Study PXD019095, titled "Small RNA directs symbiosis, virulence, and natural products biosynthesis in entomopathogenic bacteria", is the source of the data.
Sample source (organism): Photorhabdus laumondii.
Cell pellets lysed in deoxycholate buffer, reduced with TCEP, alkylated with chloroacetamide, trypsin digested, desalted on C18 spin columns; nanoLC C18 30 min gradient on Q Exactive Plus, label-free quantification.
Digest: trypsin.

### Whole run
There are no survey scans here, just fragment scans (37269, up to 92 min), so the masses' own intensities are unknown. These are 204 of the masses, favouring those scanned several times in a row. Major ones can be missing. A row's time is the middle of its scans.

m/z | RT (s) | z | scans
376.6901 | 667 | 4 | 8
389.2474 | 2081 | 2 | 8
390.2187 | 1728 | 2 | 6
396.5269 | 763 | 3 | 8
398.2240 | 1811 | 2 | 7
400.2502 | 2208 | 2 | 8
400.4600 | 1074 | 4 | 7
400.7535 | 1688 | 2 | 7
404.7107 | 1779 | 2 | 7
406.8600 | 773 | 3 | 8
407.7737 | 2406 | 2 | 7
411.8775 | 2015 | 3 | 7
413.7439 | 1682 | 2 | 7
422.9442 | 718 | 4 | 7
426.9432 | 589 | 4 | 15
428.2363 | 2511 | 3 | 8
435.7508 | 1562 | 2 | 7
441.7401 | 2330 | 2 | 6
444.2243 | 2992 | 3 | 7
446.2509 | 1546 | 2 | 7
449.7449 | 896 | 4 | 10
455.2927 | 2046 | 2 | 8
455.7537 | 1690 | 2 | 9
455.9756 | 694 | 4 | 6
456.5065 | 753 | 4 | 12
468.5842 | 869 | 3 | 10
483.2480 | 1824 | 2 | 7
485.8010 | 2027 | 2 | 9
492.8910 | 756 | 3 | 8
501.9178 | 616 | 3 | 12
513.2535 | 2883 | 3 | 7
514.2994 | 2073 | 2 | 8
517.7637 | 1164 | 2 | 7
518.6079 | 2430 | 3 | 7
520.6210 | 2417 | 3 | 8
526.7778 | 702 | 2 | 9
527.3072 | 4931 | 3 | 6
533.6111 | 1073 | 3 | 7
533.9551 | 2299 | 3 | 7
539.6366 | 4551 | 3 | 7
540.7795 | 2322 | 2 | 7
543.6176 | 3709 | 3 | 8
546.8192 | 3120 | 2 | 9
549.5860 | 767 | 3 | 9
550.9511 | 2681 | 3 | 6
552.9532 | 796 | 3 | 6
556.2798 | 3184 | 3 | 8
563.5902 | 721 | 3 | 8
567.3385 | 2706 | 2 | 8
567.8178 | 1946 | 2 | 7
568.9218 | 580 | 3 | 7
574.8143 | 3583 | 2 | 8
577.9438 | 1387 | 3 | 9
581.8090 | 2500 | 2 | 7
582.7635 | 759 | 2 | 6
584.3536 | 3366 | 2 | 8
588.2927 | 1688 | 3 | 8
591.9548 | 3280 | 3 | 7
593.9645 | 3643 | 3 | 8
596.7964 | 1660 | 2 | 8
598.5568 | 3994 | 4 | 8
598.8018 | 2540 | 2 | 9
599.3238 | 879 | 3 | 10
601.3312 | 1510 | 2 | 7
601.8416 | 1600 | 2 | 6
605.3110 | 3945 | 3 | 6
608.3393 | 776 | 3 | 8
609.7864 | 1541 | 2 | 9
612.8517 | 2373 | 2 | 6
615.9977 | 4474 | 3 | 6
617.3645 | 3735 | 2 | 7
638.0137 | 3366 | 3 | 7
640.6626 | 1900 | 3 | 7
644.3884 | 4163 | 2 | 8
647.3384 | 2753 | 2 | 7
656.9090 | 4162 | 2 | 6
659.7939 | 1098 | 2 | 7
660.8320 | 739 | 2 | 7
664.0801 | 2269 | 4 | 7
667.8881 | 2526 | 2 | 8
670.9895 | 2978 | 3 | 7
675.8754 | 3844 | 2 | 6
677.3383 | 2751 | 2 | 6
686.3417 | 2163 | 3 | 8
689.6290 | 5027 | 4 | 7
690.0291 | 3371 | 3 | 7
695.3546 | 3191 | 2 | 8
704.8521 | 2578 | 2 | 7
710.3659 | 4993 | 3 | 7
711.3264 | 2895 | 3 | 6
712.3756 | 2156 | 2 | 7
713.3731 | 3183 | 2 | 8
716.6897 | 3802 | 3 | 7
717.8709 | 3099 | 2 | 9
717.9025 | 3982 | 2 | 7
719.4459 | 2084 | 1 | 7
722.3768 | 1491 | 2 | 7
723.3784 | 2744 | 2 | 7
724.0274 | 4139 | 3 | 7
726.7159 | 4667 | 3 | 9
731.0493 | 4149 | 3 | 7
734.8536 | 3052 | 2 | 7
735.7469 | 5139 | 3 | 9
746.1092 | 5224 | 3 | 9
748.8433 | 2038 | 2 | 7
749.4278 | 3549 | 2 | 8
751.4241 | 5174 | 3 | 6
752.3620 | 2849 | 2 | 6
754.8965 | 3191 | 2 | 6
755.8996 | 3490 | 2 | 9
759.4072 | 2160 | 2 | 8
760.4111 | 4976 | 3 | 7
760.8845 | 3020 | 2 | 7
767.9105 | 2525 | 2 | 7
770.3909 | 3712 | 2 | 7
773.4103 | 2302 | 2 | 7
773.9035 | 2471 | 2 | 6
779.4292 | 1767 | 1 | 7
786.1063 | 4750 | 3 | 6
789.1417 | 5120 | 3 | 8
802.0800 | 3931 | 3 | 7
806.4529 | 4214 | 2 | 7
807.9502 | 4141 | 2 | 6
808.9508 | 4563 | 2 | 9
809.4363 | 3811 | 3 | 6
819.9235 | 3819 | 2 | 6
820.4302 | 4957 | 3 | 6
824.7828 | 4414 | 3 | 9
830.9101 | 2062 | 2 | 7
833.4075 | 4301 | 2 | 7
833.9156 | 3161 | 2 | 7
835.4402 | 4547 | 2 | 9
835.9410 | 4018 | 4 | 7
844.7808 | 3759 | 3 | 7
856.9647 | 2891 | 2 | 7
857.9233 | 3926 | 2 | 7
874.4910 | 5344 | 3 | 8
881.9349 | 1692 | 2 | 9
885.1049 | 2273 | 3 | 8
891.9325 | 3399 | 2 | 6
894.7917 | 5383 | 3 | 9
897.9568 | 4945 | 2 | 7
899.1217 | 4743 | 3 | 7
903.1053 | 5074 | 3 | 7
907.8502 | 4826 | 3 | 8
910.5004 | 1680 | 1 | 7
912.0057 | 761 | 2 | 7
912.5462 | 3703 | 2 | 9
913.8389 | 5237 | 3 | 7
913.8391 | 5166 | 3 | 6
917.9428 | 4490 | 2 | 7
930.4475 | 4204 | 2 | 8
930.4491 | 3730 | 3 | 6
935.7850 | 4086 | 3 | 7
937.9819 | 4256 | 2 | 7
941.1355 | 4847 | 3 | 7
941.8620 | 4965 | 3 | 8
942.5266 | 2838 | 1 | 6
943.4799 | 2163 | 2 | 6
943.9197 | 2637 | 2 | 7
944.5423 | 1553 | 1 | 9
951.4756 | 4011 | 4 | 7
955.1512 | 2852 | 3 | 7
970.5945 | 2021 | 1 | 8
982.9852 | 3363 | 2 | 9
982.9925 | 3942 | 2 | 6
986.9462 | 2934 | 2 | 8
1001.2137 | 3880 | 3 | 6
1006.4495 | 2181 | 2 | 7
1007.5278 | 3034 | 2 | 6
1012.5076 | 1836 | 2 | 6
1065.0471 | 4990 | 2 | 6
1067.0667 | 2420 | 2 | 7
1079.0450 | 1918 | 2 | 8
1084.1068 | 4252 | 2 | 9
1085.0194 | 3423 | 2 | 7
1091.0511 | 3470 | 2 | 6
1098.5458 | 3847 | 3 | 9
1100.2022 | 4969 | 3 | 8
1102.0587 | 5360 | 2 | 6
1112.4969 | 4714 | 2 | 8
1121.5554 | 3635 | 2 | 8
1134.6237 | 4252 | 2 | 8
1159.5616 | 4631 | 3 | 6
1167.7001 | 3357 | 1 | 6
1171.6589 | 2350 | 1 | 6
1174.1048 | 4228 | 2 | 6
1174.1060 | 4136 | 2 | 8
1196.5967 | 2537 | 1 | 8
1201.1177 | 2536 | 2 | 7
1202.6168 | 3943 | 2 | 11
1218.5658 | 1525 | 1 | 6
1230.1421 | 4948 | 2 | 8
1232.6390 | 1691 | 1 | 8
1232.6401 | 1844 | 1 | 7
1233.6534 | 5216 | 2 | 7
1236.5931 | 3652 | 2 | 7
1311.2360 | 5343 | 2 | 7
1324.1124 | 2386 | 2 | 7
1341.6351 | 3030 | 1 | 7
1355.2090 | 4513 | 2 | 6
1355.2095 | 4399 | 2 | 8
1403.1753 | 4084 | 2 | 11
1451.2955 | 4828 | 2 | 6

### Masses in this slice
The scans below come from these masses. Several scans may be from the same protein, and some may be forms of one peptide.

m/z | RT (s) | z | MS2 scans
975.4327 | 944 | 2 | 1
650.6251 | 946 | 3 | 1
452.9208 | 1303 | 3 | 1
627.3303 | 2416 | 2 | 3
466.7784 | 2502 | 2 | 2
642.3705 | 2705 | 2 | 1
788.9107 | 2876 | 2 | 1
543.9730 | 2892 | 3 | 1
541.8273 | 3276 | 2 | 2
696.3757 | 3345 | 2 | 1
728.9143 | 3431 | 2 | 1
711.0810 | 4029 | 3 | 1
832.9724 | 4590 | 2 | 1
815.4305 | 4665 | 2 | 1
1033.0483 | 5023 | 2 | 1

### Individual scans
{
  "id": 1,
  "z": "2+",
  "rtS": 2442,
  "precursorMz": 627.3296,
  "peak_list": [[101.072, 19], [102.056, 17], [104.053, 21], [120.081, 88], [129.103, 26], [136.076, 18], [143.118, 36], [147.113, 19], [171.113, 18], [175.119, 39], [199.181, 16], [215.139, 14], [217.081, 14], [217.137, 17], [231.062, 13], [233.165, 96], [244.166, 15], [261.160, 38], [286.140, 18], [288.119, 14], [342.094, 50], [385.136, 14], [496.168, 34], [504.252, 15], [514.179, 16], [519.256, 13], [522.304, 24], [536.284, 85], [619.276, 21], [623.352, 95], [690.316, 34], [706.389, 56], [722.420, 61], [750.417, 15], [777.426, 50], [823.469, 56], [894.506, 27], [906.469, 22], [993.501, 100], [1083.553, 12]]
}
Interpretation: LFSEAGIPTYR
Match probability: 99%
Peak identities: 102.056 [Imm-E] | 120.081 [Imm-F] | 136.076 [Imm-Y] | 175.119 [y1] | 217.081 [int SE] | 233.165 [a2] | 261.160 [b2] | 288.119 [int SEA] | 519.256 [y4-NH3] | 536.284 [y4] | 706.389 [y6] | 777.426 [y7] | 906.469 [y8] | 993.501 [y9]
Probable second peptide in the scan: AVDAFYALQQK (2+, m/z 627.33): 147.113 [y1] | 171.113 [b2] | 286.140 [b3] | 504.252 [b5] | 750.417 [y6] | 1083.553 [y9]

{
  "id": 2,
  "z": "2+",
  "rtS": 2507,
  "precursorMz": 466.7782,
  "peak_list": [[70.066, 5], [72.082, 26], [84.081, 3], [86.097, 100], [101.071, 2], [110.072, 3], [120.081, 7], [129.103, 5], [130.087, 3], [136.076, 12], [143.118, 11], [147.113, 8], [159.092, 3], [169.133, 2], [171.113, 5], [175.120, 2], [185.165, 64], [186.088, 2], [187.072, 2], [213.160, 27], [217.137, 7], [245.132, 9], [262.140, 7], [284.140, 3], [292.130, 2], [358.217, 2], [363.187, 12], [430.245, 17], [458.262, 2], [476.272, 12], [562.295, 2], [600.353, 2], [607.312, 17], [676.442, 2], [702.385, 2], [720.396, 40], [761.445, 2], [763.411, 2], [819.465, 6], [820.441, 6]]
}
Interpretation: LVIMLTDK
Match probability: 99%
Peak identities: 72.082 [Imm-V] | 84.081 [Imm-K-NH3] | 86.097 [Imm-L/I] | 129.103 [y1-H2O] | 130.087 [y1-NH3] | 147.113 [y1] | 185.165 [a2] | 213.160 [b2] | 217.137 [int IM-CO] | 245.132 [int IM] | 262.140 [y2] | 358.217 [int IML] | 363.187 [y3] | 458.262 [prec-NH3++] | 476.272 [y4] | 607.312 [y5] | 702.385 [y6-H2O] | 720.396 [y6] | 819.465 [y7]
Probable second peptide in the scan: LGYAVPWK (2+, m/z 467.26): 171.113 [b2] | 430.245 [y3] | 600.353 [y5] | 763.411 [y6] | 820.441 [y7]

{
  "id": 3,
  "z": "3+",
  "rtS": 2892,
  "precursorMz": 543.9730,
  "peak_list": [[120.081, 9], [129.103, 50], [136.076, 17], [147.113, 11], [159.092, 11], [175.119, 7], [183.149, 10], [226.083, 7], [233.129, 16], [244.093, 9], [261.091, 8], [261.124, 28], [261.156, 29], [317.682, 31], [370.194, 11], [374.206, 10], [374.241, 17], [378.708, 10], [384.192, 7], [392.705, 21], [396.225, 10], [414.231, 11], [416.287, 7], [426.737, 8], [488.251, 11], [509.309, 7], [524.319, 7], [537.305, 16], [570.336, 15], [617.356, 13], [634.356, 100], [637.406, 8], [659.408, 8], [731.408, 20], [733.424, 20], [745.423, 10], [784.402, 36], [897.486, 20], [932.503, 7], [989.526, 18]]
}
Interpretation: MEKPINALVPYLNK
Match probability: 99%
Peak identities: 129.103 [y1-H2O] | 136.076 [Imm-Y] | 147.113 [y1] | 233.129 [int PY-CO] | 261.091 [b2] | 261.124 [int PY] | 261.156 [y2] | 317.682 [y5++] | 374.206 [int PYL] | 374.241 [y3] | 384.192 [b7-NH3++] | 392.705 [b7++] | 396.225 [int PINA] | 488.251 [int PYLN] | 509.309 [int PINAL] | 537.305 [y4] | 634.356 [y5] | 733.424 [y6] | 784.402 [b7] | 897.486 [b8]

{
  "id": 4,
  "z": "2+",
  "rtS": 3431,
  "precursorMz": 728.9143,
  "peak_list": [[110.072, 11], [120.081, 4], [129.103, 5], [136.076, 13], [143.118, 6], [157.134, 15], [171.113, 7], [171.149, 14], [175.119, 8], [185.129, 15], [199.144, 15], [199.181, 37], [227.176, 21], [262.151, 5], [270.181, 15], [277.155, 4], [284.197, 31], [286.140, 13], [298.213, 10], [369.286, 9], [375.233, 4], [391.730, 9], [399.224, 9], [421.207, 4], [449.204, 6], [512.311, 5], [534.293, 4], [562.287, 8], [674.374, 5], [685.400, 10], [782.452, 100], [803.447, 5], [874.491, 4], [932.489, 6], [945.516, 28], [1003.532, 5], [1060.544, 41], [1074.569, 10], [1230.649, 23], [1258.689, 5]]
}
Interpretation: LLGLDYPGGPVLSR
Match probability: 99%
Peak identities: 136.076 [Imm-Y] | 143.118 [int LG-CO] | 171.113 [int LG] | 175.119 [y1] | 199.181 [a2] | 227.176 [b2] | 262.151 [y2] | 284.197 [b3] | 286.140 [int GLD] | 375.233 [y3] | 391.730 [y8++] | 399.224 [int LGLD] | 449.204 [int GLDY] | 512.311 [b5] | 685.400 [y7] | 782.452 [y8] | 945.516 [y9] | 1060.544 [y10] | 1230.649 [y12]

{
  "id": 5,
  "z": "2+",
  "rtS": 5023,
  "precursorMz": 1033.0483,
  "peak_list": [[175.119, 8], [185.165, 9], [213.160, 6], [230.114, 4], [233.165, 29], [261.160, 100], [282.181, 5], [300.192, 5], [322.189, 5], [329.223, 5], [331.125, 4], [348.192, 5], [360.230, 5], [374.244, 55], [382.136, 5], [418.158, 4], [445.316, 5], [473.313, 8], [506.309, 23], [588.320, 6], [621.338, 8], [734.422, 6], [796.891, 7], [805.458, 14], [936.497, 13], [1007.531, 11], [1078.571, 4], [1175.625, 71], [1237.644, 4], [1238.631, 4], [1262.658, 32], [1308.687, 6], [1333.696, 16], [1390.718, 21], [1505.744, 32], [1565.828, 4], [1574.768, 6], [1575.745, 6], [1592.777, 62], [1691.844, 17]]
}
Interpretation: LFIVSN(deam)GASPAAMALDALFR
Match probability: 99%
Peak identities: 175.119 [y1] | 185.165 [int IV-CO] | 213.160 [int IV] | 233.165 [a2] | 261.160 [b2] | 282.181 [int IVS-H2O] | 300.192 [int IVS] | 322.189 [y2] | 331.125 [int SN(deam)GA] | 360.230 [int FIV] | 374.244 [b3] | 445.316 [a4] | 473.313 [b4] | 506.309 [y4] | 588.320 [y11++] | 621.338 [y5] | 734.422 [y6] | 796.891 [y16++] | 805.458 [y7] | 936.497 [y8] | 1007.531 [y9] | 1078.571 [y10] | 1175.625 [y11] | 1262.658 [y12] | 1333.696 [y13] | 1390.718 [y14] | 1505.744 [y15] | 1574.768 [y16-H2O] | 1575.745 [y16-NH3] | 1592.777 [y16] | 1691.844 [y17]

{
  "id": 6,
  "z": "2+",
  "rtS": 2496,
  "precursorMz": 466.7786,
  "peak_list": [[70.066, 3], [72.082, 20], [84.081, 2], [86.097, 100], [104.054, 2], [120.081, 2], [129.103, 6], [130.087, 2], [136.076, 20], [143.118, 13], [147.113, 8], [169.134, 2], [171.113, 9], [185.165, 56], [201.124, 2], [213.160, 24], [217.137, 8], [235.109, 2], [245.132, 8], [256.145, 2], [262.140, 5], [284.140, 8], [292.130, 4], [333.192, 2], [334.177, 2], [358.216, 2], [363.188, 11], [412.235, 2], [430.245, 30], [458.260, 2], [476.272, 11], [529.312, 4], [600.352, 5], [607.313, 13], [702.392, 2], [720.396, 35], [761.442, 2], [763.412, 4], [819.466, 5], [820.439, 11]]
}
The same precursor as scan 2 and at about the same time. Recurring here: scan 2's b2, y1, y2, y3, y4, y5, y6 and y7.
Interpretation: LVIMLTDK
Match probability: 99%
Peak identities: 72.082 [Imm-V] | 84.081 [Imm-K-NH3] | 86.097 [Imm-L/I] | 104.054 [Imm-M] | 129.103 [y1-H2O] | 130.087 [y1-NH3] | 147.113 [y1] | 185.165 [a2] | 213.160 [b2] | 217.137 [int IM-CO] | 245.132 [int IM] | 262.140 [y2] | 358.216 [int IML] | 363.188 [y3] | 458.260 [prec-NH3++] | 476.272 [y4] | 607.313 [y5] | 702.392 [y6-H2O] | 720.396 [y6] | 819.466 [y7]
Probable second peptide in the scan: LGYAVPWK (2+, m/z 467.26): 171.113 [b2] | 333.192 [y2] | 334.177 [b3] | 430.245 [y3] | 529.312 [y4] | 600.352 [y5] | 763.412 [y6] | 820.439 [y7]

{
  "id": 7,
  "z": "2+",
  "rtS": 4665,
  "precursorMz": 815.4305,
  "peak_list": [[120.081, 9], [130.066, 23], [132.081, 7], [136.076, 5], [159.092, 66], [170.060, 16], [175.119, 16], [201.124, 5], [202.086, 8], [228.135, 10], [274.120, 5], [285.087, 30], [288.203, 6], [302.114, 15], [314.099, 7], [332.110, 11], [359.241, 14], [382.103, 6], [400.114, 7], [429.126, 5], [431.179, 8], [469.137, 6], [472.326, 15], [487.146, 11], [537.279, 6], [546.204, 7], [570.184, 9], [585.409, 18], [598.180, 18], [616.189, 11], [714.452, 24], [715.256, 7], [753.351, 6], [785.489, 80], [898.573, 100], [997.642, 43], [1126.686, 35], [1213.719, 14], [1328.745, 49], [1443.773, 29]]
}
Interpretation: unknown

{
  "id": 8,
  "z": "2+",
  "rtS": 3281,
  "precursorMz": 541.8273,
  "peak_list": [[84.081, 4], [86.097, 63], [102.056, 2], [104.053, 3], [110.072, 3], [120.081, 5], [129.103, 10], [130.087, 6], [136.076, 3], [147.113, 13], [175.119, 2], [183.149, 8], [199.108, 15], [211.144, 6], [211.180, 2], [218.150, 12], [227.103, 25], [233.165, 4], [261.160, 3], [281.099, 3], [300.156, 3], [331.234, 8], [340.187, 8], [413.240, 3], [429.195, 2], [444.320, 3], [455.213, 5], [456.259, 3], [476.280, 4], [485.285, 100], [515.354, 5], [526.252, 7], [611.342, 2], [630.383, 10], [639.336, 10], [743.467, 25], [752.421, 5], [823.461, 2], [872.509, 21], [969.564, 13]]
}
Interpretation: IPELDAILAK
Match probability: 99%
Peak identities: 84.081 [Imm-K-NH3] | 86.097 [Imm-L/I] | 102.056 [Imm-E] | 129.103 [y1-H2O] | 130.087 [y1-NH3] | 147.113 [y1] | 183.149 [a2] | 199.108 [int PE-CO] | 211.144 [b2] | 218.150 [y2] | 227.103 [int PE] | 300.156 [int LDA] | 331.234 [y3] | 340.187 [b3] | 413.240 [int LDAI] | 429.195 [int ELDA] | 444.320 [y4] | 455.213 [int PELD] | 476.280 [y9-H2O++] | 485.285 [y9++] | 515.354 [y5] | 526.252 [int PELDA] | 611.342 [a6] | 630.383 [y6] | 639.336 [b6] | 743.467 [y7] | 752.421 [b7] | 872.509 [y8] | 969.564 [y9]

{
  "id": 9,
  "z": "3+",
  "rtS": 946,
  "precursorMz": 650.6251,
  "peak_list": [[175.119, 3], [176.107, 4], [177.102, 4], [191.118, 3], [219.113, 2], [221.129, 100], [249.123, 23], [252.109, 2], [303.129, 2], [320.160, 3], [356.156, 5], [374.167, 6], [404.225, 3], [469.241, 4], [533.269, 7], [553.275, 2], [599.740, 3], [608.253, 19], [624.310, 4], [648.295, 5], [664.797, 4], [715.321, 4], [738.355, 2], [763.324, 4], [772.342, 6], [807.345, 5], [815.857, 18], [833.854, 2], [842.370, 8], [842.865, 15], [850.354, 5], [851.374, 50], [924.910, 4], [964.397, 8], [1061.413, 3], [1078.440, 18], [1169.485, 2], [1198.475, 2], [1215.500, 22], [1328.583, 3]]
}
Interpretation: TFASNTIHNNSDDEQTR
Match probability: 99%
Peak identities: 175.119 [y1] | 191.118 [int FA-CO] | 219.113 [int FA] | 221.129 [a2] | 249.123 [b2] | 252.109 [int HN] | 303.129 [int SNT] | 320.160 [b3] | 374.167 [int ASNT] | 404.225 [y3] | 533.269 [y4] | 599.740 [y10-NH3++] | 608.253 [y10++] | 648.295 [y5] | 664.797 [y11++] | 715.321 [y12++] | 763.324 [y6] | 772.342 [y13++] | 807.345 [y14-NH3++] | 815.857 [y14++] | 842.370 [y15-H2O++] | 842.865 [y15-NH3++] | 850.354 [y7] | 851.374 [y15++] | 924.910 [y16++] | 964.397 [y8] | 1061.413 [y9-NH3] | 1078.440 [y9] | 1198.475 [y10-NH3] | 1215.500 [y10] | 1328.583 [y11]

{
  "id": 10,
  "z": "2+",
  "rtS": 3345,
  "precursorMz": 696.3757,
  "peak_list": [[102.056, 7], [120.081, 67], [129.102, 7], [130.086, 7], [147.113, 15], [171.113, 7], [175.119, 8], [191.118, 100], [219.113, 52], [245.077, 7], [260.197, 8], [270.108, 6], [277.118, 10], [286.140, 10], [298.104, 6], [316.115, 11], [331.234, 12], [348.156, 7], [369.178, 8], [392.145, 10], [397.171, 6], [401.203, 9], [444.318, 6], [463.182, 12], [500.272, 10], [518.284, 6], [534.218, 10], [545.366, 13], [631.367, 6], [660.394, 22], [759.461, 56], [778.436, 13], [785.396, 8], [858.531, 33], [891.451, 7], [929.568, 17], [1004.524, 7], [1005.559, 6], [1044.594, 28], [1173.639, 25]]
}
Interpretation: AFEDAVVDTLAIK
Match probability: 99%
Peak identities: 102.056 [Imm-E] | 120.081 [Imm-F] | 129.102 [y1-H2O] | 130.086 [y1-NH3] | 147.113 [y1] | 171.113 [int AV] | 191.118 [a2] | 219.113 [b2] | 245.077 [int ED] | 260.197 [y2] | 277.118 [int FE] | 286.140 [int DAV] | 298.104 [int EDA-H2O] | 316.115 [int EDA] | 331.234 [y3] | 348.156 [b3] | 392.145 [int FED] | 401.203 [int DTLA] | 444.318 [y4] | 463.182 [b4] | 534.218 [b5] | 545.366 [y5] | 660.394 [y6] | 759.461 [y7] | 858.531 [y8] | 929.568 [y9] | 1044.594 [y10] | 1173.639 [y11]

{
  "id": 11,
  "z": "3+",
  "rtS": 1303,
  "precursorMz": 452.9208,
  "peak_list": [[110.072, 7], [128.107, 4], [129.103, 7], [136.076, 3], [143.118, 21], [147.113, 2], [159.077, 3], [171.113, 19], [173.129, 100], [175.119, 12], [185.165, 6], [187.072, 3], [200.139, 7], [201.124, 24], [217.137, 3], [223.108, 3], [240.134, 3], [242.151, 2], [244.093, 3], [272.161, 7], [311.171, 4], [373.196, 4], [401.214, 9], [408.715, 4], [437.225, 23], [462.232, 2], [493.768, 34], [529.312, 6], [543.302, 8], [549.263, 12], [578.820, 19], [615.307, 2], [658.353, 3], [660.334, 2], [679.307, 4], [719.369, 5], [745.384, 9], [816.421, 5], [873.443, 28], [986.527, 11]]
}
Interpretation: SIAVIGASEKPER
Match probability: 99%
Peak identities: 143.118 [int AV-CO] | 159.077 [int AS] | 171.113 [int AV] | 173.129 [a2] | 175.119 [y1] | 201.124 [b2] | 242.151 [int IGA] | 272.161 [b3] | 373.196 [y6++] | 401.214 [y3] | 408.715 [y7++] | 437.225 [y8++] | 493.768 [y9++] | 529.312 [y4] | 543.302 [y10++] | 578.820 [y11++] | 658.353 [y5] | 745.384 [y6] | 816.421 [y7] | 873.443 [y8] | 986.527 [y9]

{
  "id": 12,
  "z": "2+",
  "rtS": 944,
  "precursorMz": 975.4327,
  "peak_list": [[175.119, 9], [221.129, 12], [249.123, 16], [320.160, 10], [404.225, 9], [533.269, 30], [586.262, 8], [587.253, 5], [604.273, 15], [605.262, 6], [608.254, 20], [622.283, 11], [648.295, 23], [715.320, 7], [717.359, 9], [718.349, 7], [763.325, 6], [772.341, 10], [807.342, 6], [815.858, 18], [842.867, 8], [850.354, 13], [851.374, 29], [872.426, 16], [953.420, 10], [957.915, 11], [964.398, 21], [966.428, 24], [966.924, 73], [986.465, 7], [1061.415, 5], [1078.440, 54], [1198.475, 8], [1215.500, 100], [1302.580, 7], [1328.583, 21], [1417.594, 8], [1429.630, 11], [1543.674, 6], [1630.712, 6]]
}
Same neutral mass as scan 9, in a different charge state and at about the same time. Shared peaks include that scan's y9, y10, y10++, y11, y12++, y13++, y14++ and y15++.
Interpretation: TFASNTIHNNSDDEQTR
Match probability: 99%
Peak identities: 175.119 [y1] | 221.129 [a2] | 249.123 [b2] | 320.160 [b3] | 404.225 [y3] | 533.269 [y4] | 604.273 [b6-H2O] | 605.262 [b6-NH3] | 608.254 [y10++] | 622.283 [b6] | 648.295 [y5] | 715.320 [y12++] | 717.359 [b7-H2O] | 763.325 [y6] | 772.341 [y13++] | 807.342 [y14-NH3++] | 815.858 [y14++] | 842.867 [y15-NH3++] | 850.354 [y7] | 851.374 [y15++] | 872.426 [b8] | 964.398 [y8] | 966.428 [prec-H2O++] | 966.924 [prec-NH3++] | 986.465 [b9] | 1061.415 [y9-NH3] | 1078.440 [y9] | 1198.475 [y10-NH3] | 1215.500 [y10] | 1302.580 [b12] | 1328.583 [y11] | 1417.594 [b13] | 1429.630 [y12] | 1543.674 [y13] | 1630.712 [y14]

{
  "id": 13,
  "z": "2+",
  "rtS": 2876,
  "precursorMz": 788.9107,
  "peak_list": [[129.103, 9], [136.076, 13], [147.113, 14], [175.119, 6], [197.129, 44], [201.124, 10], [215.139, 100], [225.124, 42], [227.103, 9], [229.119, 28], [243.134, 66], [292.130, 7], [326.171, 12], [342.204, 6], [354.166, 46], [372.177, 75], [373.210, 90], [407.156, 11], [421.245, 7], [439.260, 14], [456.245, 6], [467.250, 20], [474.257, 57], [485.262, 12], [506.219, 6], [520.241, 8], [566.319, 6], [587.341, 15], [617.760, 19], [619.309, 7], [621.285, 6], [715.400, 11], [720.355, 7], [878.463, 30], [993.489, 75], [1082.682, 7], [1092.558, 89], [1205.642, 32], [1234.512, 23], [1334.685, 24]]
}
Interpretation: ELEIVDYQITPEK
Match probability: 99%
Peak identities: 129.103 [y1-H2O] | 136.076 [Imm-Y] | 147.113 [y1] | 215.139 [a2] | 225.124 [b2-H2O] | 227.103 [int PE] | 243.134 [b2] | 292.130 [int YQ] | 342.204 [int EIV] | 354.166 [b3-H2O] | 372.177 [b3] | 373.210 [y3] | 407.156 [int DYQ] | 456.245 [y4-H2O] | 467.250 [b4-H2O] | 474.257 [y4] | 485.262 [b4] | 506.219 [int VDYQ] | 520.241 [int DYQI] | 566.319 [b5-H2O] | 587.341 [y5] | 715.400 [y6] | 878.463 [y7] | 993.489 [y8] | 1092.558 [y9] | 1205.642 [y10] | 1334.685 [y11]

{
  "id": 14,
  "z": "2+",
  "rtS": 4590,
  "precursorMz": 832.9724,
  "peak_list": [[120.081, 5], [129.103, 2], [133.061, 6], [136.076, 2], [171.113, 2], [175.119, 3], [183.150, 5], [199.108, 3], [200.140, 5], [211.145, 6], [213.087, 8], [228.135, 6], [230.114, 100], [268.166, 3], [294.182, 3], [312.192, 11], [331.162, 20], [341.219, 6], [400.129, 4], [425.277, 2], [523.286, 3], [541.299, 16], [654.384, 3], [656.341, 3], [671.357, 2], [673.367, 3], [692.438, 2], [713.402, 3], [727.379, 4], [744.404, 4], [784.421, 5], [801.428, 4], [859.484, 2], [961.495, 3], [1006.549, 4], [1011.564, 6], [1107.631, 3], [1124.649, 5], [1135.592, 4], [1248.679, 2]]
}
Interpretation: NLLAGGFAGPILPITPN
Match probability: 99%
Peak identities: 120.081 [Imm-F] | 133.061 [y1] | 171.113 [int TP-CO] | 183.150 [int PI-CO] | 199.108 [int TP] | 200.140 [a2] | 211.145 [int PI] | 213.087 [y2-NH3] | 228.135 [b2] | 230.114 [y2] | 268.166 [int GPI] | 294.182 [int PIT-H2O] | 312.192 [int PIT] | 331.162 [y3] | 341.219 [b3] | 425.277 [int LPIT] | 523.286 [y5-H2O] | 541.299 [y5] | 654.384 [y6] | 656.341 [b7-NH3] | 673.367 [b7] | 727.379 [b8-NH3] | 744.404 [b8] | 801.428 [b9] | 1011.564 [b11] | 1107.631 [b12-NH3] | 1124.649 [b12]

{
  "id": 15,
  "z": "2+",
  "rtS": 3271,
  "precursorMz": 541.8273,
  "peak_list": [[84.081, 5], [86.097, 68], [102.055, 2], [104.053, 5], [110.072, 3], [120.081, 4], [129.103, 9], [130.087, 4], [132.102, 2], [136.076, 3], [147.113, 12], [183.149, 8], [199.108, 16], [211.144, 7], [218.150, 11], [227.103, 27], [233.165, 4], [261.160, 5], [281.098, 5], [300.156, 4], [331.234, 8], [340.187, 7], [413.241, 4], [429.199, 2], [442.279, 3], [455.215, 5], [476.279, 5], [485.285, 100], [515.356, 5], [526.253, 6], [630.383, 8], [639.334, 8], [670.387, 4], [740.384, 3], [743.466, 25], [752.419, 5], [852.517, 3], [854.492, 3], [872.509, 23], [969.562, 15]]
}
Same precursor as scan 8 and at about the same time. The peaks in common include scan 8's y2, y3, y5, y6, y7, y8, y9 and y9++.
Interpretation: IPELDAILAK
Match probability: 99%
Peak identities: 84.081 [Imm-K-NH3] | 86.097 [Imm-L/I] | 102.055 [Imm-E] | 129.103 [y1-H2O] | 130.087 [y1-NH3] | 147.113 [y1] | 183.149 [a2] | 199.108 [int PE-CO] | 211.144 [b2] | 218.150 [y2] | 227.103 [int PE] | 300.156 [int LDA] | 331.234 [y3] | 340.187 [b3] | 413.241 [int LDAI] | 429.199 [int ELDA] | 455.215 [int PELD] | 476.279 [y9-H2O++] | 485.285 [y9++] | 515.356 [y5] | 526.253 [int PELDA] | 630.383 [y6] | 639.334 [b6] | 743.466 [y7] | 752.419 [b7] | 854.492 [y8-H2O] | 872.509 [y8] | 969.562 [y9]

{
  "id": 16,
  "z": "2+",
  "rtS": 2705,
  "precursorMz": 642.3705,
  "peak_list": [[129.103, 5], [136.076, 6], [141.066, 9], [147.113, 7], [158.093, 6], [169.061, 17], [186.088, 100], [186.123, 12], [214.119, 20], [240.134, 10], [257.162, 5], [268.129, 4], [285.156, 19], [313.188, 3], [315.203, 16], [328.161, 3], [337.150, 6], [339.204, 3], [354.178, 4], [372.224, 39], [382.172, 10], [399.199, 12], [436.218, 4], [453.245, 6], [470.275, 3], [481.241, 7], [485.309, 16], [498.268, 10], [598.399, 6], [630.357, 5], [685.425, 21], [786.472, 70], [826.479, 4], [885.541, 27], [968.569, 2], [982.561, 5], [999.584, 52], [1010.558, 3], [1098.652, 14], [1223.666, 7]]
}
Interpretation: ANVNVTSLLGPAK
Match probability: 99%
Peak identities: 129.103 [y1-H2O] | 147.113 [y1] | 158.093 [a2] | 169.061 [b2-NH3] | 186.088 [b2] | 186.123 [int NV-CO] | 214.119 [int NV] | 257.162 [a3] | 268.129 [b3-NH3] | 285.156 [b3] | 313.188 [int VNV] | 315.203 [y3] | 328.161 [int NVN] | 339.204 [int LGPA] | 372.224 [y4] | 382.172 [b4-NH3] | 399.199 [b4] | 470.275 [a5] | 481.241 [b5-NH3] | 485.309 [y5] | 498.268 [b5] | 598.399 [y6] | 685.425 [y7] | 786.472 [y8] | 885.541 [y9] | 982.561 [y10-NH3] | 999.584 [y10] | 1098.652 [y11]

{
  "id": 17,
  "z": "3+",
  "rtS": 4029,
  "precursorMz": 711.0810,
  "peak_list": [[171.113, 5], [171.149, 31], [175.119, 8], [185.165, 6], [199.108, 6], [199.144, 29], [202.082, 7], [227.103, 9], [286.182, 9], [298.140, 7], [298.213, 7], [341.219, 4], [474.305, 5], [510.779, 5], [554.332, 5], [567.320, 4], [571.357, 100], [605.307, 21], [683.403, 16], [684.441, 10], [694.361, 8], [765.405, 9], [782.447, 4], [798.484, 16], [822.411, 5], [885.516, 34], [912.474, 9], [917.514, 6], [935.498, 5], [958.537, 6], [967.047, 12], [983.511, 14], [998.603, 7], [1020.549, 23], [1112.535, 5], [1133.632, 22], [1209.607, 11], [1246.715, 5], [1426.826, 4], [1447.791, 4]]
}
Interpretation: VVVAAGAHSLDLLSNIPSIVR
Match probability: 99%
Peak identities: 171.113 [int VA] | 171.149 [a2] | 175.119 [y1] | 199.144 [b2] | 202.082 [int SN] | 286.182 [y5++] | 298.213 [b3] | 341.219 [int VVAA] | 474.305 [y4] | 510.779 [b11++] | 554.332 [y5-NH3] | 567.320 [b12++] | 571.357 [y5] | 684.441 [y6] | 782.447 [y14++] | 798.484 [y7] | 885.516 [y8] | 917.514 [y18++] | 958.537 [y19-NH3++] | 967.047 [y19++] | 998.603 [y9] | 1020.549 [b11] | 1133.632 [b12] | 1246.715 [b13] | 1426.826 [y13] | 1447.791 [b15]

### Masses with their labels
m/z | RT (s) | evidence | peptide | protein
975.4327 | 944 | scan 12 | TFASNTIHNNSDDEQTR | tsaD
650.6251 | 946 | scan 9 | TFASNTIHNNSDDEQTR | tsaD
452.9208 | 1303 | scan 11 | SIAVIGASEKPER | GNAT family N-acetyltransferase (A0A6L9JMY7)
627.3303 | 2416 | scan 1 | LFSEAGIPTYR | GNAT family N-acetyltransferase (A0A6L9JMY7)
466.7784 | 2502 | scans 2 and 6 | LVIMLTDK | Lipoprotein (A0A6L9JHP0)
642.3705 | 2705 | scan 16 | ANVNVTSLLGPAK | Lipoprotein (A0A6L9JHP0)
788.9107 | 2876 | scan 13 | ELEIVDYQITPEK | Lipoprotein (A0A6L9JHP0)
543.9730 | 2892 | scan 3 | MEKPINALVPYLNK | Lipoprotein (A0A6L9JHP0)
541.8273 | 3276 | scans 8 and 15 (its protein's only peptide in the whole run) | IPELDAILAK | Uncharacterized protein (A0A6L9JPN7) (rests on one peptide)
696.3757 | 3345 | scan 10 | AFEDAVVDTLAIK | tsaD
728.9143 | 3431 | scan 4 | LLGLDYPGGPVLSR | tsaD
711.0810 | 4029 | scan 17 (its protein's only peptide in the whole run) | VVVAAGAHSLDLLSNIPSIVR | FAD-dependent oxidoreductase (A0A6L9JGM6) (rests on one peptide)
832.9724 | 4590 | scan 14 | NLLAGGFAGPILPITPN | GNAT family N-acetyltransferase (A0A6L9JMY7)
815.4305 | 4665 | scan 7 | unknown | -
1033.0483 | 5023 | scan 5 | LFIVSN(deam)GASPAAMALDALFR | GNAT family N-acetyltransferase (A0A6L9JMY7)

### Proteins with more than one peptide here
- Scans 1, 5, 11 and 14: 4 peptides of GNAT family N-acetyltransferase (GPY51_11700, A0A6L9JMY7). These scans cover residues 14-26, 34-50, 291-310 and 417-427 of its 880 residues.
- Scans 2, 3, 6, 13 and 16: 4 peptides of Lipoprotein (GPY51_08465, A0A6L9JHP0). These scans cover residues 79-91, 115-141 and 180-187 of its 187 residues.
- Scans 4, 9, 10 and 12: 3 peptides of tRNA N6-adenosine threonylcarbamoyltransferase (tsaD, Q7N0B6). These scans cover residues 172-185, 216-232 and 238-250 of its 337 residues.